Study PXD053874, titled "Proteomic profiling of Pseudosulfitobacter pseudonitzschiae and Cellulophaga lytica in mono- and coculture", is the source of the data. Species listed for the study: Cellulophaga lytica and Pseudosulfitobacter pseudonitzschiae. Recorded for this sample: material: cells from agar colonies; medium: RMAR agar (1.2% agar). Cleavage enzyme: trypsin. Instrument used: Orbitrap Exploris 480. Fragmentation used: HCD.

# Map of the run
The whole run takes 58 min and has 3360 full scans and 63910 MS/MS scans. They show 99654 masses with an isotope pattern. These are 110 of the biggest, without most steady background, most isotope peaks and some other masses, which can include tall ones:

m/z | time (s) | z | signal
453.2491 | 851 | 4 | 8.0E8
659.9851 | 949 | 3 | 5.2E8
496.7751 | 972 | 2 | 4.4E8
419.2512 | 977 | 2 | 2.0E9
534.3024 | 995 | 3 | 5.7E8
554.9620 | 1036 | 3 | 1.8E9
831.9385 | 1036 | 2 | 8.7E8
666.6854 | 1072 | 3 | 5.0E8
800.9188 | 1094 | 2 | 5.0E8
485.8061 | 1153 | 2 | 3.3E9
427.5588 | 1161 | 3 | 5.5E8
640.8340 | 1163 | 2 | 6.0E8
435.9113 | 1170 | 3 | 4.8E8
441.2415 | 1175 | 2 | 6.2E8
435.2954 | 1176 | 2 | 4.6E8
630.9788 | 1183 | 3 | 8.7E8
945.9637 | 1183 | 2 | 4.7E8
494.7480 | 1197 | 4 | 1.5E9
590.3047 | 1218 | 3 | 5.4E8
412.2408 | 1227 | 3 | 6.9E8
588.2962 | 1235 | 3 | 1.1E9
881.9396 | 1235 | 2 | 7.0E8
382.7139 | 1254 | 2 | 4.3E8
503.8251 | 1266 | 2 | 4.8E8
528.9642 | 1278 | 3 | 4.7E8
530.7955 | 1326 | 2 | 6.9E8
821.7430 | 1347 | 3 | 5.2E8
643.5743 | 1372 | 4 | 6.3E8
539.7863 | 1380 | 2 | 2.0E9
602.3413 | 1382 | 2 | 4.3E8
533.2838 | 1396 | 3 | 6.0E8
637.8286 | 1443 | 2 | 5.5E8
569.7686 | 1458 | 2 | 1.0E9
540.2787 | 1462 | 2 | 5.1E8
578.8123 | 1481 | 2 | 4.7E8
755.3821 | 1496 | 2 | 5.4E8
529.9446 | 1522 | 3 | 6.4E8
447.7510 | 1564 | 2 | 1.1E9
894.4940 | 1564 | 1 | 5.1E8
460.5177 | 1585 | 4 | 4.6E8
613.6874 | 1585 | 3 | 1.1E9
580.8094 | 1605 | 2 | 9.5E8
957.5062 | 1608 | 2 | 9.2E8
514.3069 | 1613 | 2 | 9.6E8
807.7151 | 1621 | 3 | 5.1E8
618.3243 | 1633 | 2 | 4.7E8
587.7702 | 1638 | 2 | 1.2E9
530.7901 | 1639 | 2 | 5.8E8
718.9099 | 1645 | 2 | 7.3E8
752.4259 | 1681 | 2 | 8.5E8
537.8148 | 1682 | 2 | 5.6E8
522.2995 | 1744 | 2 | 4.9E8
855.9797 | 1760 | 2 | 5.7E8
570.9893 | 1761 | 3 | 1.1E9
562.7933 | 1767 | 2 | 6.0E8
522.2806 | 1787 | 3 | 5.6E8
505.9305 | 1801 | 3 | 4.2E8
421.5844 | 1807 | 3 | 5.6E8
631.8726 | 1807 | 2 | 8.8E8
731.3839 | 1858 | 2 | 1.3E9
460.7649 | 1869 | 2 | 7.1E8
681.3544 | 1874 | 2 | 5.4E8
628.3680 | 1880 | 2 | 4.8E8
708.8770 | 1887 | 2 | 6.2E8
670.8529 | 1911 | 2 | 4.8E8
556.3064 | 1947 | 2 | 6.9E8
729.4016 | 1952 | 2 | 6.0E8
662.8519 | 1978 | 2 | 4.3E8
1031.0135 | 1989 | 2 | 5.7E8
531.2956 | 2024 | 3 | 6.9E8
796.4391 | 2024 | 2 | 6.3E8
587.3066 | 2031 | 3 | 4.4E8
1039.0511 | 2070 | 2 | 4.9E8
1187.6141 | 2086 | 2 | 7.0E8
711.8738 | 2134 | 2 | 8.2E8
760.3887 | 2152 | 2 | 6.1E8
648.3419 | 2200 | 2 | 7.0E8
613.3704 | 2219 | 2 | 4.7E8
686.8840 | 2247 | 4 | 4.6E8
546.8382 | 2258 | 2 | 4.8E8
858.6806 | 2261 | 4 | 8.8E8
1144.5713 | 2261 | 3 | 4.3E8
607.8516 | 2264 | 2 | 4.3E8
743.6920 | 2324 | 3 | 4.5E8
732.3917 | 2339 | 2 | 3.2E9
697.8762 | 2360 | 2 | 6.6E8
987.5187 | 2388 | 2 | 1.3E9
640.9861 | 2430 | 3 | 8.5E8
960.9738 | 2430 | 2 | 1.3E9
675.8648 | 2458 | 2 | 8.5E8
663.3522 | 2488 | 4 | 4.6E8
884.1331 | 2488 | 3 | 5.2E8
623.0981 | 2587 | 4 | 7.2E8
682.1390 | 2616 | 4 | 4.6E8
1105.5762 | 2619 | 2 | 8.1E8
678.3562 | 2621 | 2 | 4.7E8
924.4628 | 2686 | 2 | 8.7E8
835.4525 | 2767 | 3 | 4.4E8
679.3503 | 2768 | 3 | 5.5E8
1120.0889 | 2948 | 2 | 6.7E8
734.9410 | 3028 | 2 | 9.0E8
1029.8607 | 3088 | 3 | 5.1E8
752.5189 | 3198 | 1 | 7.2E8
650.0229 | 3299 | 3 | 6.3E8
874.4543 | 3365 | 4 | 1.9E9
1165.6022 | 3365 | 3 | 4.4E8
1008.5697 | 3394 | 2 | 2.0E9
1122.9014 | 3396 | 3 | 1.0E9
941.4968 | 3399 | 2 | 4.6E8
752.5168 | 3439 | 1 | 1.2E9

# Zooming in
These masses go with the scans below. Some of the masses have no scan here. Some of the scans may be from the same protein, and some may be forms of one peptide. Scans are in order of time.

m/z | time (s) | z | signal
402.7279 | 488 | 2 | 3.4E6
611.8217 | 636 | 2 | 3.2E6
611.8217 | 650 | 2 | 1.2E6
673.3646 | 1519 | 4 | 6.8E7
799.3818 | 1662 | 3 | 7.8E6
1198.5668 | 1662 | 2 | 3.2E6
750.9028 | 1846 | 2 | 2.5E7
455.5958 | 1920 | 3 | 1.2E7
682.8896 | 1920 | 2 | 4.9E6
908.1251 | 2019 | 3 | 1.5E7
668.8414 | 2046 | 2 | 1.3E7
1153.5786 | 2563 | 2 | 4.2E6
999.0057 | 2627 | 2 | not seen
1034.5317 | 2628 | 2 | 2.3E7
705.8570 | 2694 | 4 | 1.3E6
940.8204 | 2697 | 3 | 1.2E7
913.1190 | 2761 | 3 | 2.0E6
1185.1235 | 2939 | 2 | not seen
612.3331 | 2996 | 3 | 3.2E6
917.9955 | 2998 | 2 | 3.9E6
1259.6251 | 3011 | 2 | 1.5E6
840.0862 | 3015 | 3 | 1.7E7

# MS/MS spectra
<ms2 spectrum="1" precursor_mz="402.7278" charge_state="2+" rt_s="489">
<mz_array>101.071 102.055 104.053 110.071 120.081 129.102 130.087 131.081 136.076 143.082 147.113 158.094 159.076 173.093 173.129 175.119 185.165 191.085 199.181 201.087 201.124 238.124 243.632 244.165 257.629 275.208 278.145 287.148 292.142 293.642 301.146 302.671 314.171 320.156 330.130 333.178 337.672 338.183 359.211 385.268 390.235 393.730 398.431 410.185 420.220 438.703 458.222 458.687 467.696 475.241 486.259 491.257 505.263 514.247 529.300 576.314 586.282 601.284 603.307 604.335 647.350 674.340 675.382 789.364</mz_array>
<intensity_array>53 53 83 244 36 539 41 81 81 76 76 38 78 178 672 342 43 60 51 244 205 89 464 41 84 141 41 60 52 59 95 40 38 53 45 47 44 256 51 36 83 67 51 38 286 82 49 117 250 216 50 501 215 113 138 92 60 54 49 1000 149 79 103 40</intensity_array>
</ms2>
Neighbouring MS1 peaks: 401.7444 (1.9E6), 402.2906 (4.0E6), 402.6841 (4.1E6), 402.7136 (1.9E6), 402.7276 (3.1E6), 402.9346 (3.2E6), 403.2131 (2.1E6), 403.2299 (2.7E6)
Peak annotations: y1 +K = 147.11; y2 +K = 275.21; y3 +D = 390.24; y4 +D = 505.26; y5 +V = 604.34; y5++ = 302.67; y6++ +L = 359.21; b2 +SL = 201.12; y1-H2O = 129.10; y1-NH3 = 130.09; a2 = 173.13; VDD internal = 330.13; VDDK internal = 458.22
Interpretation: SLVDDKK
P(correct): 99%
Could also be: none
Likely co-fragmented peptide: YRGHSMSDAQHYR/4 at m/z 402.68, with y1 = 175.12; y2 = 338.18; y3 = 475.24; b5 = 601.28; y5 = 674.34; y6 = 789.36

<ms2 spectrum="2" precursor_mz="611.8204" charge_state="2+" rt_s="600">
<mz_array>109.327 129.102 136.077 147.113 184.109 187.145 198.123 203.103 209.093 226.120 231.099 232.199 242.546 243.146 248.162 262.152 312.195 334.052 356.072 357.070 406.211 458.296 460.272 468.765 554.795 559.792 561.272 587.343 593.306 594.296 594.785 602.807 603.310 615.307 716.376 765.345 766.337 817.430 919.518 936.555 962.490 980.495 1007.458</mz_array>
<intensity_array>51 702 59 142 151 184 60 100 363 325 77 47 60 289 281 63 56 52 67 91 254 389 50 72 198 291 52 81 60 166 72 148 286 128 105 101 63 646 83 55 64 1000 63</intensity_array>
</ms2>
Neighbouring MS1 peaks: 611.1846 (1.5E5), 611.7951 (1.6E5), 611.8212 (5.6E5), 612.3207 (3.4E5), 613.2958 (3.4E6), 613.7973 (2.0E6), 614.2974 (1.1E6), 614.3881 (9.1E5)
Peak annotations: y1 +K = 147.11; y2 +T = 248.16; y4 +PI = 458.30; y5 +E = 587.34; y6 +E = 716.38; y7 +T = 817.43; y8 +Y = 980.50; y9++ +K = 554.80; b2 +NK = 243.15; b3 +Y = 406.21; b6 +TEE = 765.35; y1-H2O = 129.10; y8-H2O = 962.49; b2-NH3 = 226.12; precursor-H2O++ = 602.81; precursor-NH3++ = 603.31; TE-CO internal = 203.10; TE internal = 231.10; PIT internal = 312.20; imm. Y = 136.08
Interpretation: NKYTEEPITK
P(correct): 99%
Could also be: none

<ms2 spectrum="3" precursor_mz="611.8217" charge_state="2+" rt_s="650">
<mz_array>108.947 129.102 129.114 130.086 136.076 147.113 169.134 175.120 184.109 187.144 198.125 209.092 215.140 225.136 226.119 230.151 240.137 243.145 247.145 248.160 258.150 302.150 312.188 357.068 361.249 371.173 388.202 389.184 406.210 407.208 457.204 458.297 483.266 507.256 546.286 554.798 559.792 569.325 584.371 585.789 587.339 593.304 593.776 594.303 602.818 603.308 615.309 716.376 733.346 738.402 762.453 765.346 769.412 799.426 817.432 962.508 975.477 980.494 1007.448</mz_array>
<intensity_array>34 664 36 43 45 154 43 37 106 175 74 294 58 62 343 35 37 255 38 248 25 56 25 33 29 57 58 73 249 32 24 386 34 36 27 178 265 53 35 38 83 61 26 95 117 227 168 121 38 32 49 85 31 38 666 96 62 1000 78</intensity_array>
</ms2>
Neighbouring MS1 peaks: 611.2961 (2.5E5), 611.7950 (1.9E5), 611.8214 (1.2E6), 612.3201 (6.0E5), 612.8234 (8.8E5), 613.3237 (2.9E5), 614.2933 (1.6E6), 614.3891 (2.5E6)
Same precursor as scan 2. The peaks in common include scan 2's y1, y2, y4, y5, y6, y7, y8 and y9++.
Peak annotations: y1 +K = 147.11; y2 +T = 248.16; y3 +I = 361.25; y4 +P = 458.30; y5 +E = 587.34; y6 +E = 716.38; y7 +T = 817.43; y8 +Y = 980.49; y9++ +K = 554.80; b2 +NK = 243.15; b3 +Y = 406.21; b4 +T = 507.26; b6 +EE = 765.35; b8 +PI = 975.48; y1-H2O = 129.10; y1-NH3 = 130.09; y2-H2O = 230.15; y5-H2O = 569.33; y7-H2O = 799.43; y9-NH3++ = 546.29; b2-H2O = 225.14; b2-NH3 = 226.12; b3-H2O = 388.20; b3-NH3 = 389.18; precursor-H2O++ = 602.82; precursor-NH3++ = 603.31; IT-CO internal = 187.14; IT internal = 215.14; imm. Y = 136.08
Interpretation: NKYTEEPITK
P(correct): 99%
Could also be: none

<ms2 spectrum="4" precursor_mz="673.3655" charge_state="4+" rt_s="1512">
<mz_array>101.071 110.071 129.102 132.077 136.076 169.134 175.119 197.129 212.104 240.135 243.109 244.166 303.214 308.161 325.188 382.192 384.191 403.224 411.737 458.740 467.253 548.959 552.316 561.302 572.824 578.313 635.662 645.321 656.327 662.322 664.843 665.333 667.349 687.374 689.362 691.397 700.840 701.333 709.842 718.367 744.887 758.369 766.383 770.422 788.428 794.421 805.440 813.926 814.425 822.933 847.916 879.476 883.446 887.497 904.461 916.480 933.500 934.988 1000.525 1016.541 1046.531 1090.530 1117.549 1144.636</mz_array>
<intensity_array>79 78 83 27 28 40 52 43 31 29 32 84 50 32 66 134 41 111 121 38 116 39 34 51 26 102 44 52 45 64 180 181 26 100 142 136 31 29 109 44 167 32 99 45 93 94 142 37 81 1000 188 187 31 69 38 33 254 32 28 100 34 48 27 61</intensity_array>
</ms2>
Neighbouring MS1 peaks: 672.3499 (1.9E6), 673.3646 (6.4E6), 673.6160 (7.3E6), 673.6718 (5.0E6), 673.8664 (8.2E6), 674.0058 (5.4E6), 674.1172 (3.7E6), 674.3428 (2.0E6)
Peak annotations: y1 +R = 175.12; y2 +K = 303.21; y4 +EE = 561.30; y5 +Q = 689.36; y6 +V = 788.43; y7 +V = 887.50; y8 +E = 1016.54; y9 +K = 1144.64; y9++ = 572.82; y11++ +TQ = 687.37; y12++ +D = 744.89; y13++ +V = 794.42; y14++ +G = 822.93; y14+++ = 548.96; y15++ +I = 879.48; y17++ +NQ = 1000.53; y17+++ = 667.35; y20+++ +PVI = 770.42; b3 +LMH = 382.19; b5 +PV = 578.31; b6 +I = 691.40; b7 +N = 805.44; b7++ = 403.22; b8 +Q = 933.50; b8++ = 467.25; y14-H2O++ = 813.93; y14-NH3++ = 814.43; y16-NH3++ = 934.99; b8-NH3 = 916.48; b8-NH3++ = 458.74; PV-CO internal = 169.13; PV internal = 197.13; NQ internal = 243.11; PVINQ internal = 552.32; imm. Q = 101.07; imm. H = 110.07
Interpretation: LMHPVINQIGVDTQKEVVQEEKR
P(correct): 99%
Could also be: none

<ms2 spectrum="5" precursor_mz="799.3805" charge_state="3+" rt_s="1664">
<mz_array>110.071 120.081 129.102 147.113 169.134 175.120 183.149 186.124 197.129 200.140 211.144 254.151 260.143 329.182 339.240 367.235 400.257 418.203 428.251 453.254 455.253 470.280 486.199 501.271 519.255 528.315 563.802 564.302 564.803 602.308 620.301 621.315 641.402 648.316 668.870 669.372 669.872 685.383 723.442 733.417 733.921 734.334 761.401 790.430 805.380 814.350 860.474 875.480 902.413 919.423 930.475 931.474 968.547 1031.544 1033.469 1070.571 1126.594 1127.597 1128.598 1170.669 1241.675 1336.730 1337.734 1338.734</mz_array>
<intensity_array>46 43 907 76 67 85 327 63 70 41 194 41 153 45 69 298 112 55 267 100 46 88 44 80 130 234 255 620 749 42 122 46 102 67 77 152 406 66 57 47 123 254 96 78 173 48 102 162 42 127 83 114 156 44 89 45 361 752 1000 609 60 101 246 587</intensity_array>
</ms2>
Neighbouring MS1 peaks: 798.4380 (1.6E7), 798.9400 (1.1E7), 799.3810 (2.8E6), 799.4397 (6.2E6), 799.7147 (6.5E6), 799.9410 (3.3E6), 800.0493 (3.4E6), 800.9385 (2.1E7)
Peak annotations: y1 +R = 175.12; y3 +QD = 418.20; y4 +T = 519.26; y5 +T = 620.30; y7 +AN = 805.38; y8 +N = 919.42; y9 +N = 1033.47; b2 +GK = 186.12; b4++ +WF = 260.14; b5 +E = 648.32; b6 +I = 761.40; b7 +V = 860.47; b8-NH3 = 930.48; imm. F = 120.08
Interpretation: GKWFEIVSSNGGTNNANTTQDR
P(correct): 90%
Could also be: none

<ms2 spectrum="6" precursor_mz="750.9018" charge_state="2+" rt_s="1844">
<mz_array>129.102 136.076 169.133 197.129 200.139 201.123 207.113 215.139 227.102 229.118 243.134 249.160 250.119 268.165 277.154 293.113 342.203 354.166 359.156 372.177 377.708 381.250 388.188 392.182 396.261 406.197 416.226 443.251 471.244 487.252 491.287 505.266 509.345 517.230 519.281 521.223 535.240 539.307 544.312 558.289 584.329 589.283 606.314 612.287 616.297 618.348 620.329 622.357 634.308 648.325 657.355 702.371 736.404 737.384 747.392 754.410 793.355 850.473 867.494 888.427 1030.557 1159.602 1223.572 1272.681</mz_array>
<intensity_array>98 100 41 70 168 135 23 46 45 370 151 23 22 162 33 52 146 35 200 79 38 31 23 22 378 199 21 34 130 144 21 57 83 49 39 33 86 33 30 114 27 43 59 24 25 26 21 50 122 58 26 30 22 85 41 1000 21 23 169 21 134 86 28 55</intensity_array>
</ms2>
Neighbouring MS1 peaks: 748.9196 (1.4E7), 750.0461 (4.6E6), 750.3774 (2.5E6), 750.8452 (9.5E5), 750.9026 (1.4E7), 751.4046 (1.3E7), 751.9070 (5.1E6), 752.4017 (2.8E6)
Peak annotations: y3 +PEN = 359.16; y4 +K = 487.25; y5 +A = 558.29; y6 +V = 657.36; y7 +P = 754.41; y7++ = 377.71; y8 +L = 867.49; y9 +Y = 1030.56; y10 +E = 1159.60; y11 +L = 1272.68; b2 +VE = 229.12; b3 +L = 342.20; b4 +E = 471.24; b5 +Y = 634.31; b6 +L = 747.39; y7-H2O = 736.40; y7-NH3 = 737.38; y8-NH3 = 850.47; b5-H2O = 616.30; a2 = 201.12; a4 = 443.25; a5 = 606.31; PV-CO internal = 169.13; PV internal = 197.13; AK internal = 200.14; EL-CO internal = 215.14; PE internal = 227.10; EL internal = 243.13; YL-CO internal = 249.16; PVA internal = 268.17; YL internal = 277.15; EY internal = 293.11; ELE-H2O internal = 354.17; ELE internal = 372.18; LPVA internal = 381.25; LEY-H2O internal = 388.19; PVAK internal = 396.26; LEY internal = 406.20; LEYL internal = 519.28; ELEY internal = 535.24; PVAKPE internal = 622.36; imm. Y = 136.08
Interpretation: VELEYLPVAKPEN
P(correct): 99%
Could also be: none

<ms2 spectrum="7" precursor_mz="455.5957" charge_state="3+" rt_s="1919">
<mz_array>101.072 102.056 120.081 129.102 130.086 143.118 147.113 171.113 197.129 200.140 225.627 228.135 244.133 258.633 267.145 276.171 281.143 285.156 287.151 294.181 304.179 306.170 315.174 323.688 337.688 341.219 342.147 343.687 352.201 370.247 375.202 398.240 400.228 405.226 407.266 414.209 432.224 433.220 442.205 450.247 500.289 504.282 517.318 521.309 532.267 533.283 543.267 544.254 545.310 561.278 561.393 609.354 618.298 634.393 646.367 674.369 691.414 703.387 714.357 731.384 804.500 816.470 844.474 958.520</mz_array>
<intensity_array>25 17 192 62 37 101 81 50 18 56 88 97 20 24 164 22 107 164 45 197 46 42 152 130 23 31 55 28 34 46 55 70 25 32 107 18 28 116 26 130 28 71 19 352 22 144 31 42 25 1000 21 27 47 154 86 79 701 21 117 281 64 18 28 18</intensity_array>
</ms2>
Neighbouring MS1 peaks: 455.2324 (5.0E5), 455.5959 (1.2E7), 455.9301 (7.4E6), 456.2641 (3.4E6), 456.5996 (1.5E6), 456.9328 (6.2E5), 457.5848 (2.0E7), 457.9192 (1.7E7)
Peak annotations: y1 +K = 147.11; y2 +F = 294.18; y3 +L = 407.27; y4 +N = 521.31; y5 +I = 634.39; y6 +G = 691.41; y7 +I = 804.50; y10++ +REQ = 609.35; b2 +FR = 304.18; b3 +E = 433.22; b4 +Q = 561.28; b4++ = 281.14; b5 +I = 674.37; b5++ = 337.69; b6 +G = 731.38; b7 +I = 844.47; b8 +N = 958.52; y1-H2O = 129.10; y1-NH3 = 130.09; y2-H2O = 276.17; y4-NH3 = 504.28; b2-NH3 = 287.15; b4-H2O = 543.27; b4-NH3 = 544.25; b6-NH3 = 714.36; a3 = 405.23; a4 = 533.28; a5 = 646.37; a6 = 703.39; a7 = 816.47; IG-CO internal = 143.12; IG internal = 171.11; IN-CO internal = 200.14; IN internal = 228.14; GIN internal = 285.16; INL internal = 341.22; NLF internal = 375.20; IGIN internal = 398.24; REQ internal = 414.21; imm. Q = 101.07; imm. E = 102.06; imm. F = 120.08
Interpretation: FREQIGINLFK
P(correct): 99%
Could also be: none

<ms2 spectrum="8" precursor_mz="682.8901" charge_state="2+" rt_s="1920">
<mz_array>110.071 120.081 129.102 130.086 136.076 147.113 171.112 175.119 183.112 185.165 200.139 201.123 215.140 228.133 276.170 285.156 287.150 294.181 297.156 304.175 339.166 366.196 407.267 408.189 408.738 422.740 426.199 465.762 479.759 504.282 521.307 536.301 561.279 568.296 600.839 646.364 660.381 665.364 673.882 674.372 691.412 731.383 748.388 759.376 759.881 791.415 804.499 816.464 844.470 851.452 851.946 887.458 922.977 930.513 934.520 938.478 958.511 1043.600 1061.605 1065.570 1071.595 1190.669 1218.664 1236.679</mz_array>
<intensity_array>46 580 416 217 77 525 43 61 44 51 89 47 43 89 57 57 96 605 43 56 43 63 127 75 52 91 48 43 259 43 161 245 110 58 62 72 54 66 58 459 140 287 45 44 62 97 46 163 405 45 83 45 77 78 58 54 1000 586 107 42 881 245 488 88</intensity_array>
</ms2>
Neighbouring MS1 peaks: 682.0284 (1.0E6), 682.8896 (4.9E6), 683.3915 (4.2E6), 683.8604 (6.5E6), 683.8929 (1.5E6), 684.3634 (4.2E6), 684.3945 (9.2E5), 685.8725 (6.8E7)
The same neutral mass as scan 7, at another charge and at about the same time. The peaks in common include scan 7's b7, b8, y1, y2, y3, y4, y6 and y7.
Peak annotations: y1 +K = 147.11; y2 +F = 294.18; y3 +L = 407.27; y4 +N = 521.31; y6 +GI = 691.41; y7 +I = 804.50; y9 +EQ = 1061.61; b2 +FR = 304.18; b4 +EQ = 561.28; b6 +IG = 731.38; b6++ = 366.20; b7 +I = 844.47; b7++ = 422.74; b8 +N = 958.51; b8++ = 479.76; b9 +L = 1071.60; b9++ = 536.30; b10 +F = 1218.66; y1-H2O = 129.10; y1-NH3 = 130.09; y2-H2O = 276.17; y4-NH3 = 504.28; b2-NH3 = 287.15; a8 = 930.51; a9 = 1043.60; a10 = 1190.67; precursor-H2O++ = 673.88; IG internal = 171.11; IN-CO internal = 200.14; IN internal = 228.13; GIN internal = 285.16; imm. F = 120.08
Interpretation: FREQIGINLFK
P(correct): 99%
Could also be: none

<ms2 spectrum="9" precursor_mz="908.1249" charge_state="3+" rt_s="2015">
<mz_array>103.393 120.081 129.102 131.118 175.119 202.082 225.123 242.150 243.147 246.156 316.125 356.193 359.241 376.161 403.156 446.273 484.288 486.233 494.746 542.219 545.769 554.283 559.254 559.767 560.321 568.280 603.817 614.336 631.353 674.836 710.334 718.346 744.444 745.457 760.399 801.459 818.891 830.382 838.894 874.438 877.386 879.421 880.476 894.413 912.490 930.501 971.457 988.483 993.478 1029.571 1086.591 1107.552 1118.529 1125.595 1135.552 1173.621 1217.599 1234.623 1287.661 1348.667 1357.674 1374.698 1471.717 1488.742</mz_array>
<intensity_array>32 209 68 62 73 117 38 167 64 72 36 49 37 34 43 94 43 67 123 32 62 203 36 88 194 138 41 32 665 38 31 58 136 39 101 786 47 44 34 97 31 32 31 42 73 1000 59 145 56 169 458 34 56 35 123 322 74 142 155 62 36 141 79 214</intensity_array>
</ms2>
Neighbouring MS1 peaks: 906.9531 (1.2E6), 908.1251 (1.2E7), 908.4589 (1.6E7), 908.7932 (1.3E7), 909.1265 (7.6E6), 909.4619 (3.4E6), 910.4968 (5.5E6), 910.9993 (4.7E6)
Peak annotations: y1 +R = 175.12; y2 +A = 246.16; y3 +L = 359.24; y4 +S = 446.27; y5 +N = 560.32; y7 +IA = 744.44; y8 +G = 801.46; y9 +E = 930.50; y10 +V = 1029.57; y11 +G = 1086.59; y12 +S = 1173.62; y13 +N = 1287.66; y14 +S = 1374.70; y15 +N = 1488.74; b2 +LQ = 242.15; b3 +N = 356.19; b4 +K = 484.29; b5 +F = 631.35; b6 +E = 760.40; b7 +N = 874.44; b8 +N = 988.48; b8++ = 494.75; b9 +F = 1135.55; b9++ = 568.28; b10 +V = 1234.62; b11 +N = 1348.67; b11++ = 674.84; b12++ +S = 718.35; b14++ +NS = 818.89; y9-H2O = 912.49; y14-NH3 = 1357.67; y15-NH3 = 1471.72; b2-NH3 = 225.12; b5-NH3 = 614.34; b8-NH3 = 971.46; b8-NH3++ = 486.23; b9-NH3 = 1118.53; b9-NH3++ = 559.77; b10-NH3 = 1217.60; b15-NH3++ = 838.89; a9 = 1107.55; NS internal = 202.08; NK internal = 243.15; NSN internal = 316.13; NNF internal = 376.16; NSNS internal = 403.16; imm. F = 120.08
Interpretation: LQNKFENNFVNSNSGVEGIANSLAR
P(correct): 99%
Could also be: none

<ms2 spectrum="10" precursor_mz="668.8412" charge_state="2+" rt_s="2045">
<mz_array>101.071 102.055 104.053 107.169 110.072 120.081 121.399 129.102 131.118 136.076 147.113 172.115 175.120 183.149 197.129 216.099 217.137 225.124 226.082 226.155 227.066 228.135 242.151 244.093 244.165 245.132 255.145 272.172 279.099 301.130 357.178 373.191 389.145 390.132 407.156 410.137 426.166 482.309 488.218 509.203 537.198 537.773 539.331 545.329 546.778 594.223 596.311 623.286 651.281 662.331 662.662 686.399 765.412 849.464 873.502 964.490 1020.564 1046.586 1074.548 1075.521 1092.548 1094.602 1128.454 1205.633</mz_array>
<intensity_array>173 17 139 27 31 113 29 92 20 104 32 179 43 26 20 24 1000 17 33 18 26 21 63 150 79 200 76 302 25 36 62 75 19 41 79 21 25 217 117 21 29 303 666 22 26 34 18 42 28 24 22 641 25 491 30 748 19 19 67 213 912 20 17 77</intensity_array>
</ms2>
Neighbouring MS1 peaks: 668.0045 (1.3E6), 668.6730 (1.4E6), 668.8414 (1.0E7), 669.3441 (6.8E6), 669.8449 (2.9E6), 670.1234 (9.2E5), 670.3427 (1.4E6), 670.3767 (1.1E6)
Peak annotations: y1 +R = 175.12; y2 +P = 272.17; y4 +PI = 482.31; y5 +G = 539.33; y6 +F = 686.40; y7 +Y = 849.46; y8 +D = 964.49; y9 +Q = 1092.55; y9++ = 546.78; y10 +I = 1205.63; b2 +MI = 245.13; b3 +Q = 373.19; b4 +D = 488.22; b5 +Y = 651.28; y2-NH3 = 255.15; y9-NH3 = 1075.52; y9-H2O++ = 537.77; a2 = 217.14; a5 = 623.29; QD-CO internal = 216.10; IQ internal = 242.15; QD internal = 244.09; DY internal = 279.10; IQD internal = 357.18; QDY internal = 407.16; DYF internal = 426.17; imm. Q = 101.07; imm. M = 104.05; imm. F = 120.08; imm. Y = 136.08
Interpretation: MIQDYFGPIPR
P(correct): 99%
Could also be: none

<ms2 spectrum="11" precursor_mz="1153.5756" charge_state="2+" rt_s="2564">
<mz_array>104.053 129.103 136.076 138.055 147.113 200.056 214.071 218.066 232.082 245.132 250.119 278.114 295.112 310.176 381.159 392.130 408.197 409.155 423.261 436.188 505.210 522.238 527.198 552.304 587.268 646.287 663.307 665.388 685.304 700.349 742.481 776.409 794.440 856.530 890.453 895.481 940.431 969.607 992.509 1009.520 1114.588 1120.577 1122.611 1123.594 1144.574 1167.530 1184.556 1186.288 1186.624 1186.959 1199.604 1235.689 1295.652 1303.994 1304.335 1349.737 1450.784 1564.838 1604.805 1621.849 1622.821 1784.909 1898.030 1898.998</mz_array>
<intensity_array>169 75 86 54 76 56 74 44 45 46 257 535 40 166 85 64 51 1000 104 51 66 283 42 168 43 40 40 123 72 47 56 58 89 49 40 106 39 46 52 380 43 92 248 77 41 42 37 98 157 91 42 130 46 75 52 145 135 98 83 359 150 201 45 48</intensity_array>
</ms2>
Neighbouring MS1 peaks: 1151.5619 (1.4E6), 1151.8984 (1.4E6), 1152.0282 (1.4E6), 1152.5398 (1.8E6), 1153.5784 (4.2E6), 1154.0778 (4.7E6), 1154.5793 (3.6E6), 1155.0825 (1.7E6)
Peak annotations: y1 +K = 147.11; y2 +Y = 310.18; y3 +I = 423.26; y4 +E = 552.30; y5 +I = 665.39; y6 +E = 794.44; y7 +T = 895.48; y8 +N = 1009.52; y9 +I = 1122.61; y10 +L = 1235.69; y11 +N = 1349.74; y12 +T = 1450.78; y13 +N = 1564.84; y14 +G = 1621.85; y15 +Y = 1784.91; b2 +NY = 278.11; b3 +M = 409.16; b4 +L = 522.24; b5 +Y = 685.30; b10 = 1184.56; y1-H2O = 129.10; y14-NH3 = 1604.81; b3-NH3 = 392.13; b4-NH3 = 505.21; b10-NH3 = 1167.53; a2 = 250.12; a3 = 381.16; precursor-H2O++ = 1144.57; ML internal = 245.13; YM internal = 295.11; YML internal = 408.20; imm. M = 104.05; imm. Y = 136.08
Interpretation: NYMLYGNTNLINTEIEIYK
P(correct): 99%
Could also be: none

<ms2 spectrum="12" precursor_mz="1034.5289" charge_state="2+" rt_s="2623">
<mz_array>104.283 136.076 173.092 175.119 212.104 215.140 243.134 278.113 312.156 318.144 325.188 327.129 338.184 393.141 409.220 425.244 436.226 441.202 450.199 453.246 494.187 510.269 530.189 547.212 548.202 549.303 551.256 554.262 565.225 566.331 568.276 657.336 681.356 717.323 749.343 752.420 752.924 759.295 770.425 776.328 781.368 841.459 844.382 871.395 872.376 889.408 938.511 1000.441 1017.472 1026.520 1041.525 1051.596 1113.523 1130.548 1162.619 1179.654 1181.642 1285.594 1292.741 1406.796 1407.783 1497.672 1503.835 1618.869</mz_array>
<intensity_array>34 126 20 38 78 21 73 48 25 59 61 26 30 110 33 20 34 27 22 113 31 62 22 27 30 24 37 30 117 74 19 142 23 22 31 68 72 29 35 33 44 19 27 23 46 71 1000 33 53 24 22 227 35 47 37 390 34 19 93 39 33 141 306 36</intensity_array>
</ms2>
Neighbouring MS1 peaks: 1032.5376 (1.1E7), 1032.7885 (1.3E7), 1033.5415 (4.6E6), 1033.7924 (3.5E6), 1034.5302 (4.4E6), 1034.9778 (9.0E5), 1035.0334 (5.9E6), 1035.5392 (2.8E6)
Peak annotations: y1 +R = 175.12; y2 +Y = 338.18; y3 +A = 409.22; y4 +T = 510.27; y5 +F = 657.34; y6 +I = 770.43; y7 +A = 841.46; y8 +P = 938.51; y9 +I = 1051.60; y10 +Q = 1179.65; y11 +I = 1292.74; y13 +PN = 1503.84; y13++ = 752.42; y14 +D = 1618.87; b2 +AT = 173.09; b4 +YN = 450.20; b5 +D = 565.23; b7 +PN = 776.33; b8 +I = 889.41; b9 +Q = 1017.47; b10 +I = 1130.55; y10-NH3 = 1162.62; b3-H2O = 318.14; b5-H2O = 547.21; b5-NH3 = 548.20; b7-NH3 = 759.30; b8-H2O = 871.40; b8-NH3 = 872.38; b9-NH3 = 1000.44; b10-NH3 = 1113.52; PN internal = 212.10; YN internal = 278.11; PNI internal = 325.19; NDP internal = 327.13; YND internal = 393.14; PNIQ internal = 453.25; TYND internal = 494.19; PNIQI internal = 566.33; imm. Y = 136.08; y13++ isotope = 752.92
Interpretation: ATYNDPNIQIPAIFTAYR
P(correct): 99%
Could also be: none

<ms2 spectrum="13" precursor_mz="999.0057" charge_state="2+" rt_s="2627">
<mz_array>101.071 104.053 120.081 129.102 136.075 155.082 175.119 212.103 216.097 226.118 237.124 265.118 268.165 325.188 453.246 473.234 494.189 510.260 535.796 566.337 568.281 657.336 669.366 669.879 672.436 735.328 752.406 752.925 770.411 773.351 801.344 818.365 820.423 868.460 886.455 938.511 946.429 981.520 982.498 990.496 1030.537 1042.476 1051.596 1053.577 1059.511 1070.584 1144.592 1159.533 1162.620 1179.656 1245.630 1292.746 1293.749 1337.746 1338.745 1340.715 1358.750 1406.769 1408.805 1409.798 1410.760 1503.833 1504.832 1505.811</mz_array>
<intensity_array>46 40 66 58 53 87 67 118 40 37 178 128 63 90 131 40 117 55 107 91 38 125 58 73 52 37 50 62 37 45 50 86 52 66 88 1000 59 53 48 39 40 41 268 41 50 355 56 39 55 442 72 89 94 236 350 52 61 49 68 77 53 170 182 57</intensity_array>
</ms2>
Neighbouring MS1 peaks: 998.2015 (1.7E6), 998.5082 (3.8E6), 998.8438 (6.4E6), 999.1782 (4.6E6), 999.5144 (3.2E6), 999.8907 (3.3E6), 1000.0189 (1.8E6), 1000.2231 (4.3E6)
Against scan 12, this peptide measures about 71.05 Da lighter. The peaks in common include that scan's y1, y5, y6, y8, y9, y10, y11 and y13. Moved by the same mass: that scan's b5 to 494.19 (b4 here), b8 to 818.37 (b7 here), b9 to 946.43 (b8 here), b10 to 1059.51 (b9 here).
Peak annotations: y1 +R = 175.12; y5 = 657.34; y6 +I = 770.41; y8 +PA = 938.51; y9 +I = 1051.60; y10 +Q = 1179.66; y11 +I = 1292.75; y12 +N = 1406.77; y13 +P = 1503.83; b2 +TY = 265.12; b4 +ND = 494.19; b7 +PNI = 818.37; b8 +Q = 946.43; b9 +I = 1059.51; y10-NH3 = 1162.62; b7-NH3 = 801.34; b9-NH3 = 1042.48; a2 = 237.12; precursor-NH3++ = 990.50; PN internal = 212.10; PNI internal = 325.19; PNIQ internal = 453.25; imm. Q = 101.07; imm. F = 120.08; imm. Y = 136.08; y11 isotope = 1293.75; y13 isotope = 1504.83
Interpretation: TYNDPNIQIPAIFTAYR
P(correct): 90%
Could also be: none

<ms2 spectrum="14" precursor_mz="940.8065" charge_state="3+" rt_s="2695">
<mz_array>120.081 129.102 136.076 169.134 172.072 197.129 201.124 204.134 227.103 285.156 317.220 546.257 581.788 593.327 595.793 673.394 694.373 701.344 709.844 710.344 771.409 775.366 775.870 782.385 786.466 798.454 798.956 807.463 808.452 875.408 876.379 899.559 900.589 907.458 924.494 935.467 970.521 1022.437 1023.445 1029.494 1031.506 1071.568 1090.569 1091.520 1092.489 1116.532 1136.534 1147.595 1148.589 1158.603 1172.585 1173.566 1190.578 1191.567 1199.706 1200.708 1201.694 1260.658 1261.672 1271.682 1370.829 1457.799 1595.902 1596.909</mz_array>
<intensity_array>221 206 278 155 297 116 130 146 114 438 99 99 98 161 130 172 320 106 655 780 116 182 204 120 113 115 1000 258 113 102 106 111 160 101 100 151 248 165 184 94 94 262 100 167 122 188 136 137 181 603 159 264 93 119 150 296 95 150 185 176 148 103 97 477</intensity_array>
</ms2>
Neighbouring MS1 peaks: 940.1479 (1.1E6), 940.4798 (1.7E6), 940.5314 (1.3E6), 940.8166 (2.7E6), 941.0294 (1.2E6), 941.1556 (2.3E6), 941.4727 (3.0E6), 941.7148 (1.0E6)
Peak annotations: y6 = 593.33; y7 +T = 694.37; y8 +L = 807.46; y9 +Y = 970.52; y10 +T = 1071.57; y11 +S = 1158.60; y12 +I = 1271.68; b10 = 1091.52; b10++ = 546.26; b11 +V = 1190.58; b11++ = 595.79; b13++ +LD = 709.84; b14++ +M = 775.37; b16++ +IS = 875.41; y1-H2O = 129.10; y19-NH3++ = 1031.51; b11-NH3 = 1173.57; b13-NH3++ = 701.34; imm. Y = 136.08; b13++ isotope = 710.34; b14++ isotope = 775.87
Interpretation: TPANTEKDAYVLDMISTYLTSGKSSK
P(correct): 90%
Could also be: none

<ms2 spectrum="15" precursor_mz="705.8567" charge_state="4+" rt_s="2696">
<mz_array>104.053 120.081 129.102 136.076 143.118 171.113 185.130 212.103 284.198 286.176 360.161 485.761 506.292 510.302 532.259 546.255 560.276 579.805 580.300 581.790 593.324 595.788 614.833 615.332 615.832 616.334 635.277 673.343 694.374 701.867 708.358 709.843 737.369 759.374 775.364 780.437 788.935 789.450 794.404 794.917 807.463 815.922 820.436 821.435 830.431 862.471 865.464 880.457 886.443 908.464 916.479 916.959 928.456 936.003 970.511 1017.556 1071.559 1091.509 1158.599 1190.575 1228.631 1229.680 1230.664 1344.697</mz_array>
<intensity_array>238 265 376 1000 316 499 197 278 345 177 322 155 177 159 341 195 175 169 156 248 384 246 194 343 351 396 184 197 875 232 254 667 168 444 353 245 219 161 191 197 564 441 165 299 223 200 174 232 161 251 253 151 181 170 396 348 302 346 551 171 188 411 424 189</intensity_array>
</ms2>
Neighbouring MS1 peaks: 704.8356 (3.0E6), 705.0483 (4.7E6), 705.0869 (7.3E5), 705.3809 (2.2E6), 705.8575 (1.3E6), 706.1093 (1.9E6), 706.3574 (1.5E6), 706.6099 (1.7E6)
The same neutral mass as scan 14, in a different charge state and at about the same time. The peaks in common include that scan's b13++, b14++, y6, y7, y8, y9, y10 and y11.
Peak annotations: y5 = 506.29; y6 +S = 593.32; y7 +T = 694.37; y8 +L = 807.46; y9 +Y = 970.51; y9++ = 485.76; y10 +T = 1071.56; y11 +S = 1158.60; y11++ = 579.81; y13++ +MI = 701.87; y14++ +D = 759.37; y15++ +L = 815.92; y16++ +V = 865.46; b10 = 1091.51; b10++ = 546.26; b11 +V = 1190.58; b11++ = 595.79; b13++ +LD = 709.84; b14++ +M = 775.36; y1-H2O = 129.10; y8-H2O = 789.45; a2 = 171.11; LDM internal = 360.16; imm. M = 104.05; imm. Y = 136.08
Interpretation: TPANTEKDAYVLDMISTYLTSGKSSK
P(correct): 90%
Could also be: none

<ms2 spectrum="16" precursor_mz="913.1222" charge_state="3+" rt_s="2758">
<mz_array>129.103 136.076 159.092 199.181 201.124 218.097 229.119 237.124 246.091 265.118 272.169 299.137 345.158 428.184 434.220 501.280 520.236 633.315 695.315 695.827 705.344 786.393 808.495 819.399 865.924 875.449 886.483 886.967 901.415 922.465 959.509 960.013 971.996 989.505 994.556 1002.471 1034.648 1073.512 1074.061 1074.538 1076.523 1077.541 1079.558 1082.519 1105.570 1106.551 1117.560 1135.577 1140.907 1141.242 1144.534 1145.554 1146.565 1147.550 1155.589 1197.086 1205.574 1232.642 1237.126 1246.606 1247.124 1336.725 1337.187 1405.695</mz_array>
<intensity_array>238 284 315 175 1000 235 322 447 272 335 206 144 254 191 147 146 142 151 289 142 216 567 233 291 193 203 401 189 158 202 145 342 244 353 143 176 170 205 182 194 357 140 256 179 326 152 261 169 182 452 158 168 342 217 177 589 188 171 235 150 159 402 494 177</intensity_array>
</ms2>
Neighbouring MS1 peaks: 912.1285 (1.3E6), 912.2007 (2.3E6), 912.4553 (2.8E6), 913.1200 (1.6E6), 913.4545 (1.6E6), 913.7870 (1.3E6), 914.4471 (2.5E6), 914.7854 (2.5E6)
Peak annotations: y4 = 520.24; y5 +L = 633.32; y6 +W = 819.40; y8 +GL = 989.51; y16++ = 960.01; y18++ +EV = 1074.06; y19++ +Y = 1155.59; y20++ +Y = 1237.13; b2 +TY = 265.12; b3 +Y = 428.18; y19-H2O++ = 1146.57; b14-H2O++ = 865.92; a2 = 237.12; imm. Y = 136.08; imm. W = 159.09
Interpretation: TYYYEVFPSN(deam)KLELGLWLESER
P(correct): 70%
Could also be: none

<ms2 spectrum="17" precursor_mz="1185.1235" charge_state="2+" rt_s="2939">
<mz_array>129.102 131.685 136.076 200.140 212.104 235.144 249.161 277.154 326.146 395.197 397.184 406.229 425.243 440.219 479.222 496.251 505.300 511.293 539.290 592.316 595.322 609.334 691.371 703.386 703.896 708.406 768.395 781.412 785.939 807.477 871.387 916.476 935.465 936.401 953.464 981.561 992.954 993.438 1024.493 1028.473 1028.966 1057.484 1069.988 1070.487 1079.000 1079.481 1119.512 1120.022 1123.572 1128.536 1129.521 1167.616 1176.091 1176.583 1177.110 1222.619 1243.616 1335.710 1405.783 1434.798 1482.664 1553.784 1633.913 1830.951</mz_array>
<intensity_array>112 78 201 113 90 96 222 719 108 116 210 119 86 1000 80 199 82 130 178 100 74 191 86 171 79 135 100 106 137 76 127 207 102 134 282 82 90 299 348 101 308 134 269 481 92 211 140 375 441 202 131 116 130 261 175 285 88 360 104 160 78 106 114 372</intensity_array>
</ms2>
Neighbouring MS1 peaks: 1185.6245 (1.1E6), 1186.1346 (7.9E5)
Peak annotations: y4 = 406.23; y5 +V = 505.30; y7 +FE = 781.41; y9 +GD = 953.46; y10 +A = 1024.49; y11 +V = 1123.57; y12 +V = 1222.62; y13 +L = 1335.71; y14 +V = 1434.80; y18 = 1830.95; b2 +IY = 277.15; b3 +Y = 440.22; b4 +V = 539.29; b8 = 935.47; y1-H2O = 129.10; a2 = 249.16; a4 = 511.29; PN internal = 212.10; PNN internal = 326.15; PNNA internal = 397.18; PNNAV internal = 496.25; PNNAVL internal = 609.33; imm. Y = 136.08
Interpretation: IYYVPNNAVLVVAGDFEVASTK
P(correct): 99%
Could also be: none

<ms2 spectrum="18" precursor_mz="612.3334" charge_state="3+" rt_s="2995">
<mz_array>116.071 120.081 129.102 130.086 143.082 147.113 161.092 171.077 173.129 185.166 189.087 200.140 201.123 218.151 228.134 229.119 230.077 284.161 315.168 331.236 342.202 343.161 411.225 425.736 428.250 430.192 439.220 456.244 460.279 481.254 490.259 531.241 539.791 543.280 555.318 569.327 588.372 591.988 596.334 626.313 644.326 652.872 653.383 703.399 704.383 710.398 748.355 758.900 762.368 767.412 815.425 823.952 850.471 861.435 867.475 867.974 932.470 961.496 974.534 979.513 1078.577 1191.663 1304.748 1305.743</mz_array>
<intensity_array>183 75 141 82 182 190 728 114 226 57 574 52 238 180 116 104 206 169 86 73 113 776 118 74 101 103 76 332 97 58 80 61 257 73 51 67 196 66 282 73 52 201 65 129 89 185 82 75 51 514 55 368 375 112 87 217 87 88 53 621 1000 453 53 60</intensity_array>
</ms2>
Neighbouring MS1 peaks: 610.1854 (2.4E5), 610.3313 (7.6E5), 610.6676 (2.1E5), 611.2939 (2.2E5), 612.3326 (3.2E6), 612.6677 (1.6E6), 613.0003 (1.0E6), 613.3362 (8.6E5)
Peak annotations: y1 +K = 147.11; y2 +A = 218.15; y3 +I = 331.24; y4 +E = 460.28; y5 +K = 588.37; y6 +D = 703.40; y7 +F = 850.47; y7++ = 425.74; y8 +E = 979.51; y8++ = 490.26; y9 +V = 1078.58; y9++ = 539.79; y10 +I = 1191.66; y10++ = 596.33; y11 +L = 1304.75; y11++ = 652.87; y12++ +D = 710.40; y13++ +N = 767.41; y14++ +L = 823.95; y15++ +S = 867.48; b2 +TS = 189.09; b5 +LND = 531.24; b6 +L = 644.33; y1-H2O = 129.10; y1-NH3 = 130.09; y2-H2O = 200.14; y2-NH3 = 201.12; y8-H2O = 961.50; y8-H2O++ = 481.25; y13-NH3++ = 758.90; b2-H2O = 171.08; b3-H2O = 284.16; b6-H2O = 626.31; a2 = 161.09; LN internal = 228.13; DL internal = 229.12; ND internal = 230.08; SLN internal = 315.17; DLI internal = 342.20; LND internal = 343.16; SLND internal = 430.19; LNDL internal = 456.24; imm. F = 120.08; y11 isotope = 1305.74
Interpretation: TSLNDLIVEFDKEIAK
P(correct): 99%
Could also be: none

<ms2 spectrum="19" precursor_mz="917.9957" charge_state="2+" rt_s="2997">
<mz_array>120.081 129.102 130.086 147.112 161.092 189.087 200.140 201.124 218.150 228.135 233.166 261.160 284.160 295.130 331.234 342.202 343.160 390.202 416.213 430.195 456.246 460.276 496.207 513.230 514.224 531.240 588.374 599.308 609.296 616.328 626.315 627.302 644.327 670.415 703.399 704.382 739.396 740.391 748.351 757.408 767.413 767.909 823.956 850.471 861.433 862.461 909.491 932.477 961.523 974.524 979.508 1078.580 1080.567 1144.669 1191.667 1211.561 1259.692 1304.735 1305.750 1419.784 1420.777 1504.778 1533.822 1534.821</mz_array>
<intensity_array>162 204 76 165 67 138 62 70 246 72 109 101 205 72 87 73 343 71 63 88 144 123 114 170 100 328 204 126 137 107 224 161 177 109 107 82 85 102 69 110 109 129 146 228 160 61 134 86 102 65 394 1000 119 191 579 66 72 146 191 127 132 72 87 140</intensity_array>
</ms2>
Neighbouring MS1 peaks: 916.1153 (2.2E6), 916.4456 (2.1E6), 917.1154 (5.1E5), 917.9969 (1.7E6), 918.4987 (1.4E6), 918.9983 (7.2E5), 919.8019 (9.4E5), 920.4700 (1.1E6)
Same neutral mass as scan 18, in a different charge state and at about the same time. Shared peaks include scan 18's y6, y7, y8, y9, y10, y11, y13++ and y14++.
Peak annotations: y1 +K = 147.11; y2 +A = 218.15; y3 +I = 331.23; y4 +E = 460.28; y5 +K = 588.37; y6 +D = 703.40; y7 +F = 850.47; y8 +E = 979.51; y9 +V = 1078.58; y10 +I = 1191.67; y11 +L = 1304.74; y12 +D = 1419.78; y13 +N = 1533.82; y13++ = 767.41; y14++ +L = 823.96; b2 +TS = 189.09; b4 +LN = 416.21; b5 +D = 531.24; b6 +L = 644.33; b7 +I = 757.41; y1-H2O = 129.10; y1-NH3 = 130.09; y2-H2O = 200.14; y2-NH3 = 201.12; b3-H2O = 284.16; b5-H2O = 513.23; b6-H2O = 626.32; b6-NH3 = 627.30; b7-H2O = 739.40; b7-NH3 = 740.39; a2 = 161.09; a6 = 616.33; precursor-NH3++ = 909.49; LN internal = 228.14; DLI internal = 342.20; LND internal = 343.16; SLND internal = 430.20; LNDL internal = 456.25; imm. F = 120.08; y13++ isotope = 767.91; y11 isotope = 1305.75; y12 isotope = 1420.78; y13 isotope = 1534.82
Interpretation: TSLNDLIVEFDKEIAK
P(correct): 99%
Could also be: none

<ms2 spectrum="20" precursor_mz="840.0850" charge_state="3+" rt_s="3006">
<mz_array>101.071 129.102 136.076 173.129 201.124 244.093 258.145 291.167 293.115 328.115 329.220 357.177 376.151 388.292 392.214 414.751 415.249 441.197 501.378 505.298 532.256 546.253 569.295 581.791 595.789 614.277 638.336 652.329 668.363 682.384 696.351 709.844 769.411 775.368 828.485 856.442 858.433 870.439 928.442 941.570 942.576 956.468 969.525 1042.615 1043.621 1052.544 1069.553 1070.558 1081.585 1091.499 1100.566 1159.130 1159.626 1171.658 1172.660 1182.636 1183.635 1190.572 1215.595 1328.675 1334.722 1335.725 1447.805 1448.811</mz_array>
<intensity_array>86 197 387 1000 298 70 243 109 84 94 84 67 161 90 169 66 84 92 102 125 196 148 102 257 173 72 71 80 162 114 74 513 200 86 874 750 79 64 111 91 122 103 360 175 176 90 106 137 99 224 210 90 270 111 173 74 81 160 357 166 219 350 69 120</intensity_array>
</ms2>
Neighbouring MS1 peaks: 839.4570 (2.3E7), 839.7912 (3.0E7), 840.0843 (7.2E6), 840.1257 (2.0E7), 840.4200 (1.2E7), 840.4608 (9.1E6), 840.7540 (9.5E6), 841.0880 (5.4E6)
Against scan 14, the neutral mass is about 302.16 Da lighter. Recurring here: scan 14's b10, b10++, b11, b11++, b13++ and b14++. Shifted by that mass: that scan's y6 to 291.17 (y3 here), y7 to 392.21 (y4 here), y8 to 505.30 (y5 here), y9 to 668.36 (y6 here), y10 to 769.41 (y7 here).
Peak annotations: y3 +SGK = 291.17; y4 +T = 392.21; y5 +L = 505.30; y6 +Y = 668.36; y7 +T = 769.41; y8 +S = 856.44; y9 +I = 969.53; y10 +M = 1100.57; y11 +D = 1215.60; y12 +L = 1328.68; b6 = 614.28; b9 +KDA = 928.44; b10 +Y = 1091.50; b10++ = 546.25; b11 +V = 1190.57; b11++ = 595.79; b12++ +L = 652.33; b13++ +D = 709.84; b14++ +M = 775.37; y1-H2O = 129.10; imm. Y = 136.08
Interpretation: TPANTEKDAYVLDMISTYLTSGK
P(correct): 99%
Could also be: none
Likely co-fragmented peptide: TVGVENLDQLIYETIPDDIKLK/3 at m/z 839.46, with b2 = 201.12; b3 = 258.15; y3 = 388.29; y4 = 501.38; y7 = 828.49; y8 = 941.57; b9 = 956.47; y9 = 1042.62; b10 = 1069.55; y10 = 1171.66; b11 = 1182.64; y11 = 1334.72; y12 = 1447.81

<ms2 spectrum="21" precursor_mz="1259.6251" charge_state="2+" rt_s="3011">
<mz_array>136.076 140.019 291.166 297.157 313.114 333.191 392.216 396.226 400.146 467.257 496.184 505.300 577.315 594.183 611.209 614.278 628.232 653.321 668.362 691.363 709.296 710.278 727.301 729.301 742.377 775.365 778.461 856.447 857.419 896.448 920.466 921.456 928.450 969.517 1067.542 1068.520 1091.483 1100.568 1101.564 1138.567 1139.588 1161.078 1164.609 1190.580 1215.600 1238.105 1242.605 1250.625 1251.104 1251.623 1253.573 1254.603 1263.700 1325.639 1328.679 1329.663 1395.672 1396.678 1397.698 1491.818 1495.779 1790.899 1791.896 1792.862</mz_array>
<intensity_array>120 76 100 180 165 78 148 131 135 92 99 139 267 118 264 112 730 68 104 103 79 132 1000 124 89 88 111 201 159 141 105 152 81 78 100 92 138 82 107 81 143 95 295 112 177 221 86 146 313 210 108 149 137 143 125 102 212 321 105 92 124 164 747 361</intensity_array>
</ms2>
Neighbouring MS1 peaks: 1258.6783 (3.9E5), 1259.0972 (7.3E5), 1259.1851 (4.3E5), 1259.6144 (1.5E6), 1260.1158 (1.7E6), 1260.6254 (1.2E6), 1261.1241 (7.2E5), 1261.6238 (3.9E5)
Same neutral mass as scan 20, in a different charge state and at about the same time. The peaks in common include scan 20's y4, y5, y6, y8, y9, y10, y11 and y12.
Peak annotations: y3 +SGK = 291.17; y4 +T = 392.22; y5 +L = 505.30; y6 +Y = 668.36; y8 +ST = 856.45; y9 +I = 969.52; y10 +M = 1100.57; y11 +D = 1215.60; y12 +L = 1328.68; b6 = 614.28; b7 +K = 742.38; b9 +DA = 928.45; b11 +YV = 1190.58; b14++ +LDM = 775.37; precursor-H2O++ = 1250.63; precursor-NH3++ = 1251.10; imm. Y = 136.08; y10 isotope = 1101.56
Interpretation: TPANTEKDAYVLDMISTYLTSGK
P(correct): 99%
Could also be: none

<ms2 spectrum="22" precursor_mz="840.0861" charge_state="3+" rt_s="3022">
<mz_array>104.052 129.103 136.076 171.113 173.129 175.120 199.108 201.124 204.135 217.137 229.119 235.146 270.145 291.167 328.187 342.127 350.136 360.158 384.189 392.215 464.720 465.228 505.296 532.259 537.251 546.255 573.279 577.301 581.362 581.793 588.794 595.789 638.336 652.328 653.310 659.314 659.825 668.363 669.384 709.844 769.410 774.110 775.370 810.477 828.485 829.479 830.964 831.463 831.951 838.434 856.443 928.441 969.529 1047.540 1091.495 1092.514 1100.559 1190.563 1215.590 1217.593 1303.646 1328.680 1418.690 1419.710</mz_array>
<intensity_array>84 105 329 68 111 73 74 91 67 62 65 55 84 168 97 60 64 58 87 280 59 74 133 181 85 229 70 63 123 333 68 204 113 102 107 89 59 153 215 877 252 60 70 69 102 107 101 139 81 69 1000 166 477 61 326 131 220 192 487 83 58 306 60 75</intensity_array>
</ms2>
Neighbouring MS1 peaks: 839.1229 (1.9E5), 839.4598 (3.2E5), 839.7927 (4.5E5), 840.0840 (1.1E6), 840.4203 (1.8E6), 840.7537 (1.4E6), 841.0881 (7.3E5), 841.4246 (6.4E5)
The same neutral mass as scan 21, at another charge and at about the same time. The peaks in common include that scan's y4, y5, y6, y8, y9, y10, y11 and y12.
Peak annotations: y2 +GK = 204.14; y3 +S = 291.17; y4 +T = 392.22; y5 +L = 505.30; y6 +Y = 668.36; y7 +T = 769.41; y8 +S = 856.44; y9 +I = 969.53; y10 +M = 1100.56; y11 +D = 1215.59; y12 +L = 1328.68; b2 +TP = 199.11; b3 +A = 270.15; b4 +N = 384.19; b9 = 928.44; b9++ = 464.72; b10 +Y = 1091.50; b10++ = 546.26; b11 +V = 1190.56; b11++ = 595.79; b12 +L = 1303.65; b12++ = 652.33; b13 +D = 1418.69; b13++ = 709.84; b14++ +M = 775.37; y1-H2O = 129.10; y8-H2O = 838.43; b10-H2O++ = 537.25; a2 = 171.11; IS-CO internal = 173.13; IS internal = 201.12; LD internal = 229.12; VLD internal = 328.19; DAY internal = 350.14; LDM internal = 360.16; imm. M = 104.05; imm. Y = 136.08
Interpretation: TPANTEKDAYVLDMISTYLTSGK
P(correct): 99%
Could also be: none

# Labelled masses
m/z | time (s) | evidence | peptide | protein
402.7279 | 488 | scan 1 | SLVDDKK | Peptidase M16 domain protein (F0RE88)
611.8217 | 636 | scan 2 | NKYTEEPITK | Peptidase M16 domain protein (F0RE88)
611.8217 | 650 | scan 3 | NKYTEEPITK | Peptidase M16 domain protein (F0RE88)
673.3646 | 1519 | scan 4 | LMHPVINQIGVDTQKEVVQEEKR | Peptidase M16 domain protein (F0RE88)
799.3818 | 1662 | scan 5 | GKWFEIVSSNGGTNNANTTQDR | Peptidase M16 domain protein (F0RE88)
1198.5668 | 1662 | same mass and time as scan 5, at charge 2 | GKWFEIVSSNGGTNNANTTQDR | Peptidase M16 domain protein (F0RE88)
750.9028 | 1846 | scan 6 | VELEYLPVAKPEN | Peptidase M16 domain protein (F0RE88)
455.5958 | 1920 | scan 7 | FREQIGINLFK | Peptidase M16 domain protein (F0RE88)
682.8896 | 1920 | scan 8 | FREQIGINLFK | Peptidase M16 domain protein (F0RE88)
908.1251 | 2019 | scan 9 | LQNKFENNFVNSNSGVEGIANSLAR | Peptidase M16 domain protein (F0RE88)
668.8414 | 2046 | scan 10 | MIQDYFGPIPR | Peptidase M16 domain protein (F0RE88)
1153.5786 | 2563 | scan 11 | NYMLYGNTNLINTEIEIYK | Peptidase M16 domain protein (F0RE88)
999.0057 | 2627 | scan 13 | TYNDPNIQIPAIFTAYR | Peptidase M16 domain protein (F0RE88)
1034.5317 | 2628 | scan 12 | ATYNDPNIQIPAIFTAYR | Peptidase M16 domain protein (F0RE88)
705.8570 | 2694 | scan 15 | TPANTEKDAYVLDMISTYLTSGKSSK | Peptidase M16 domain protein (F0RE88)
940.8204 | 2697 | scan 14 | TPANTEKDAYVLDMISTYLTSGKSSK | Peptidase M16 domain protein (F0RE88)
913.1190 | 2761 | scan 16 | TYYYEVFPSN(deam)KLELGLWLESER (uncertain) | Peptidase M16 domain protein (F0RE88), if the peptide is right
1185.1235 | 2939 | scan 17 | IYYVPNNAVLVVAGDFEVASTK | Peptidase M16 domain protein (F0RE88)
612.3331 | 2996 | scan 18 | TSLNDLIVEFDKEIAK | Peptidase M16 domain protein (F0RE88)
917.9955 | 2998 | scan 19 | TSLNDLIVEFDKEIAK | Peptidase M16 domain protein (F0RE88)
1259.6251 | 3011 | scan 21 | TPANTEKDAYVLDMISTYLTSGK | Peptidase M16 domain protein (F0RE88)
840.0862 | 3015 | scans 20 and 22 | TPANTEKDAYVLDMISTYLTSGK | Peptidase M16 domain protein (F0RE88)

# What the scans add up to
- Scans 1, 2, 3, 4, 5, 6, 7, 8, 9, 10, 11, 12, 13, 14, 15, 17, 18, 19, 20, 21 and 22: 15 peptides of Peptidase M16 domain protein (Celly_1021, F0RE88). These scans cover residues 85-106, 129-151, 162-172, 201-222, 224-234, 241-250, 254-297, 301-307, 335-350, 364-407 and 428-440 of its 440 residues. Scan 16 may belong here too.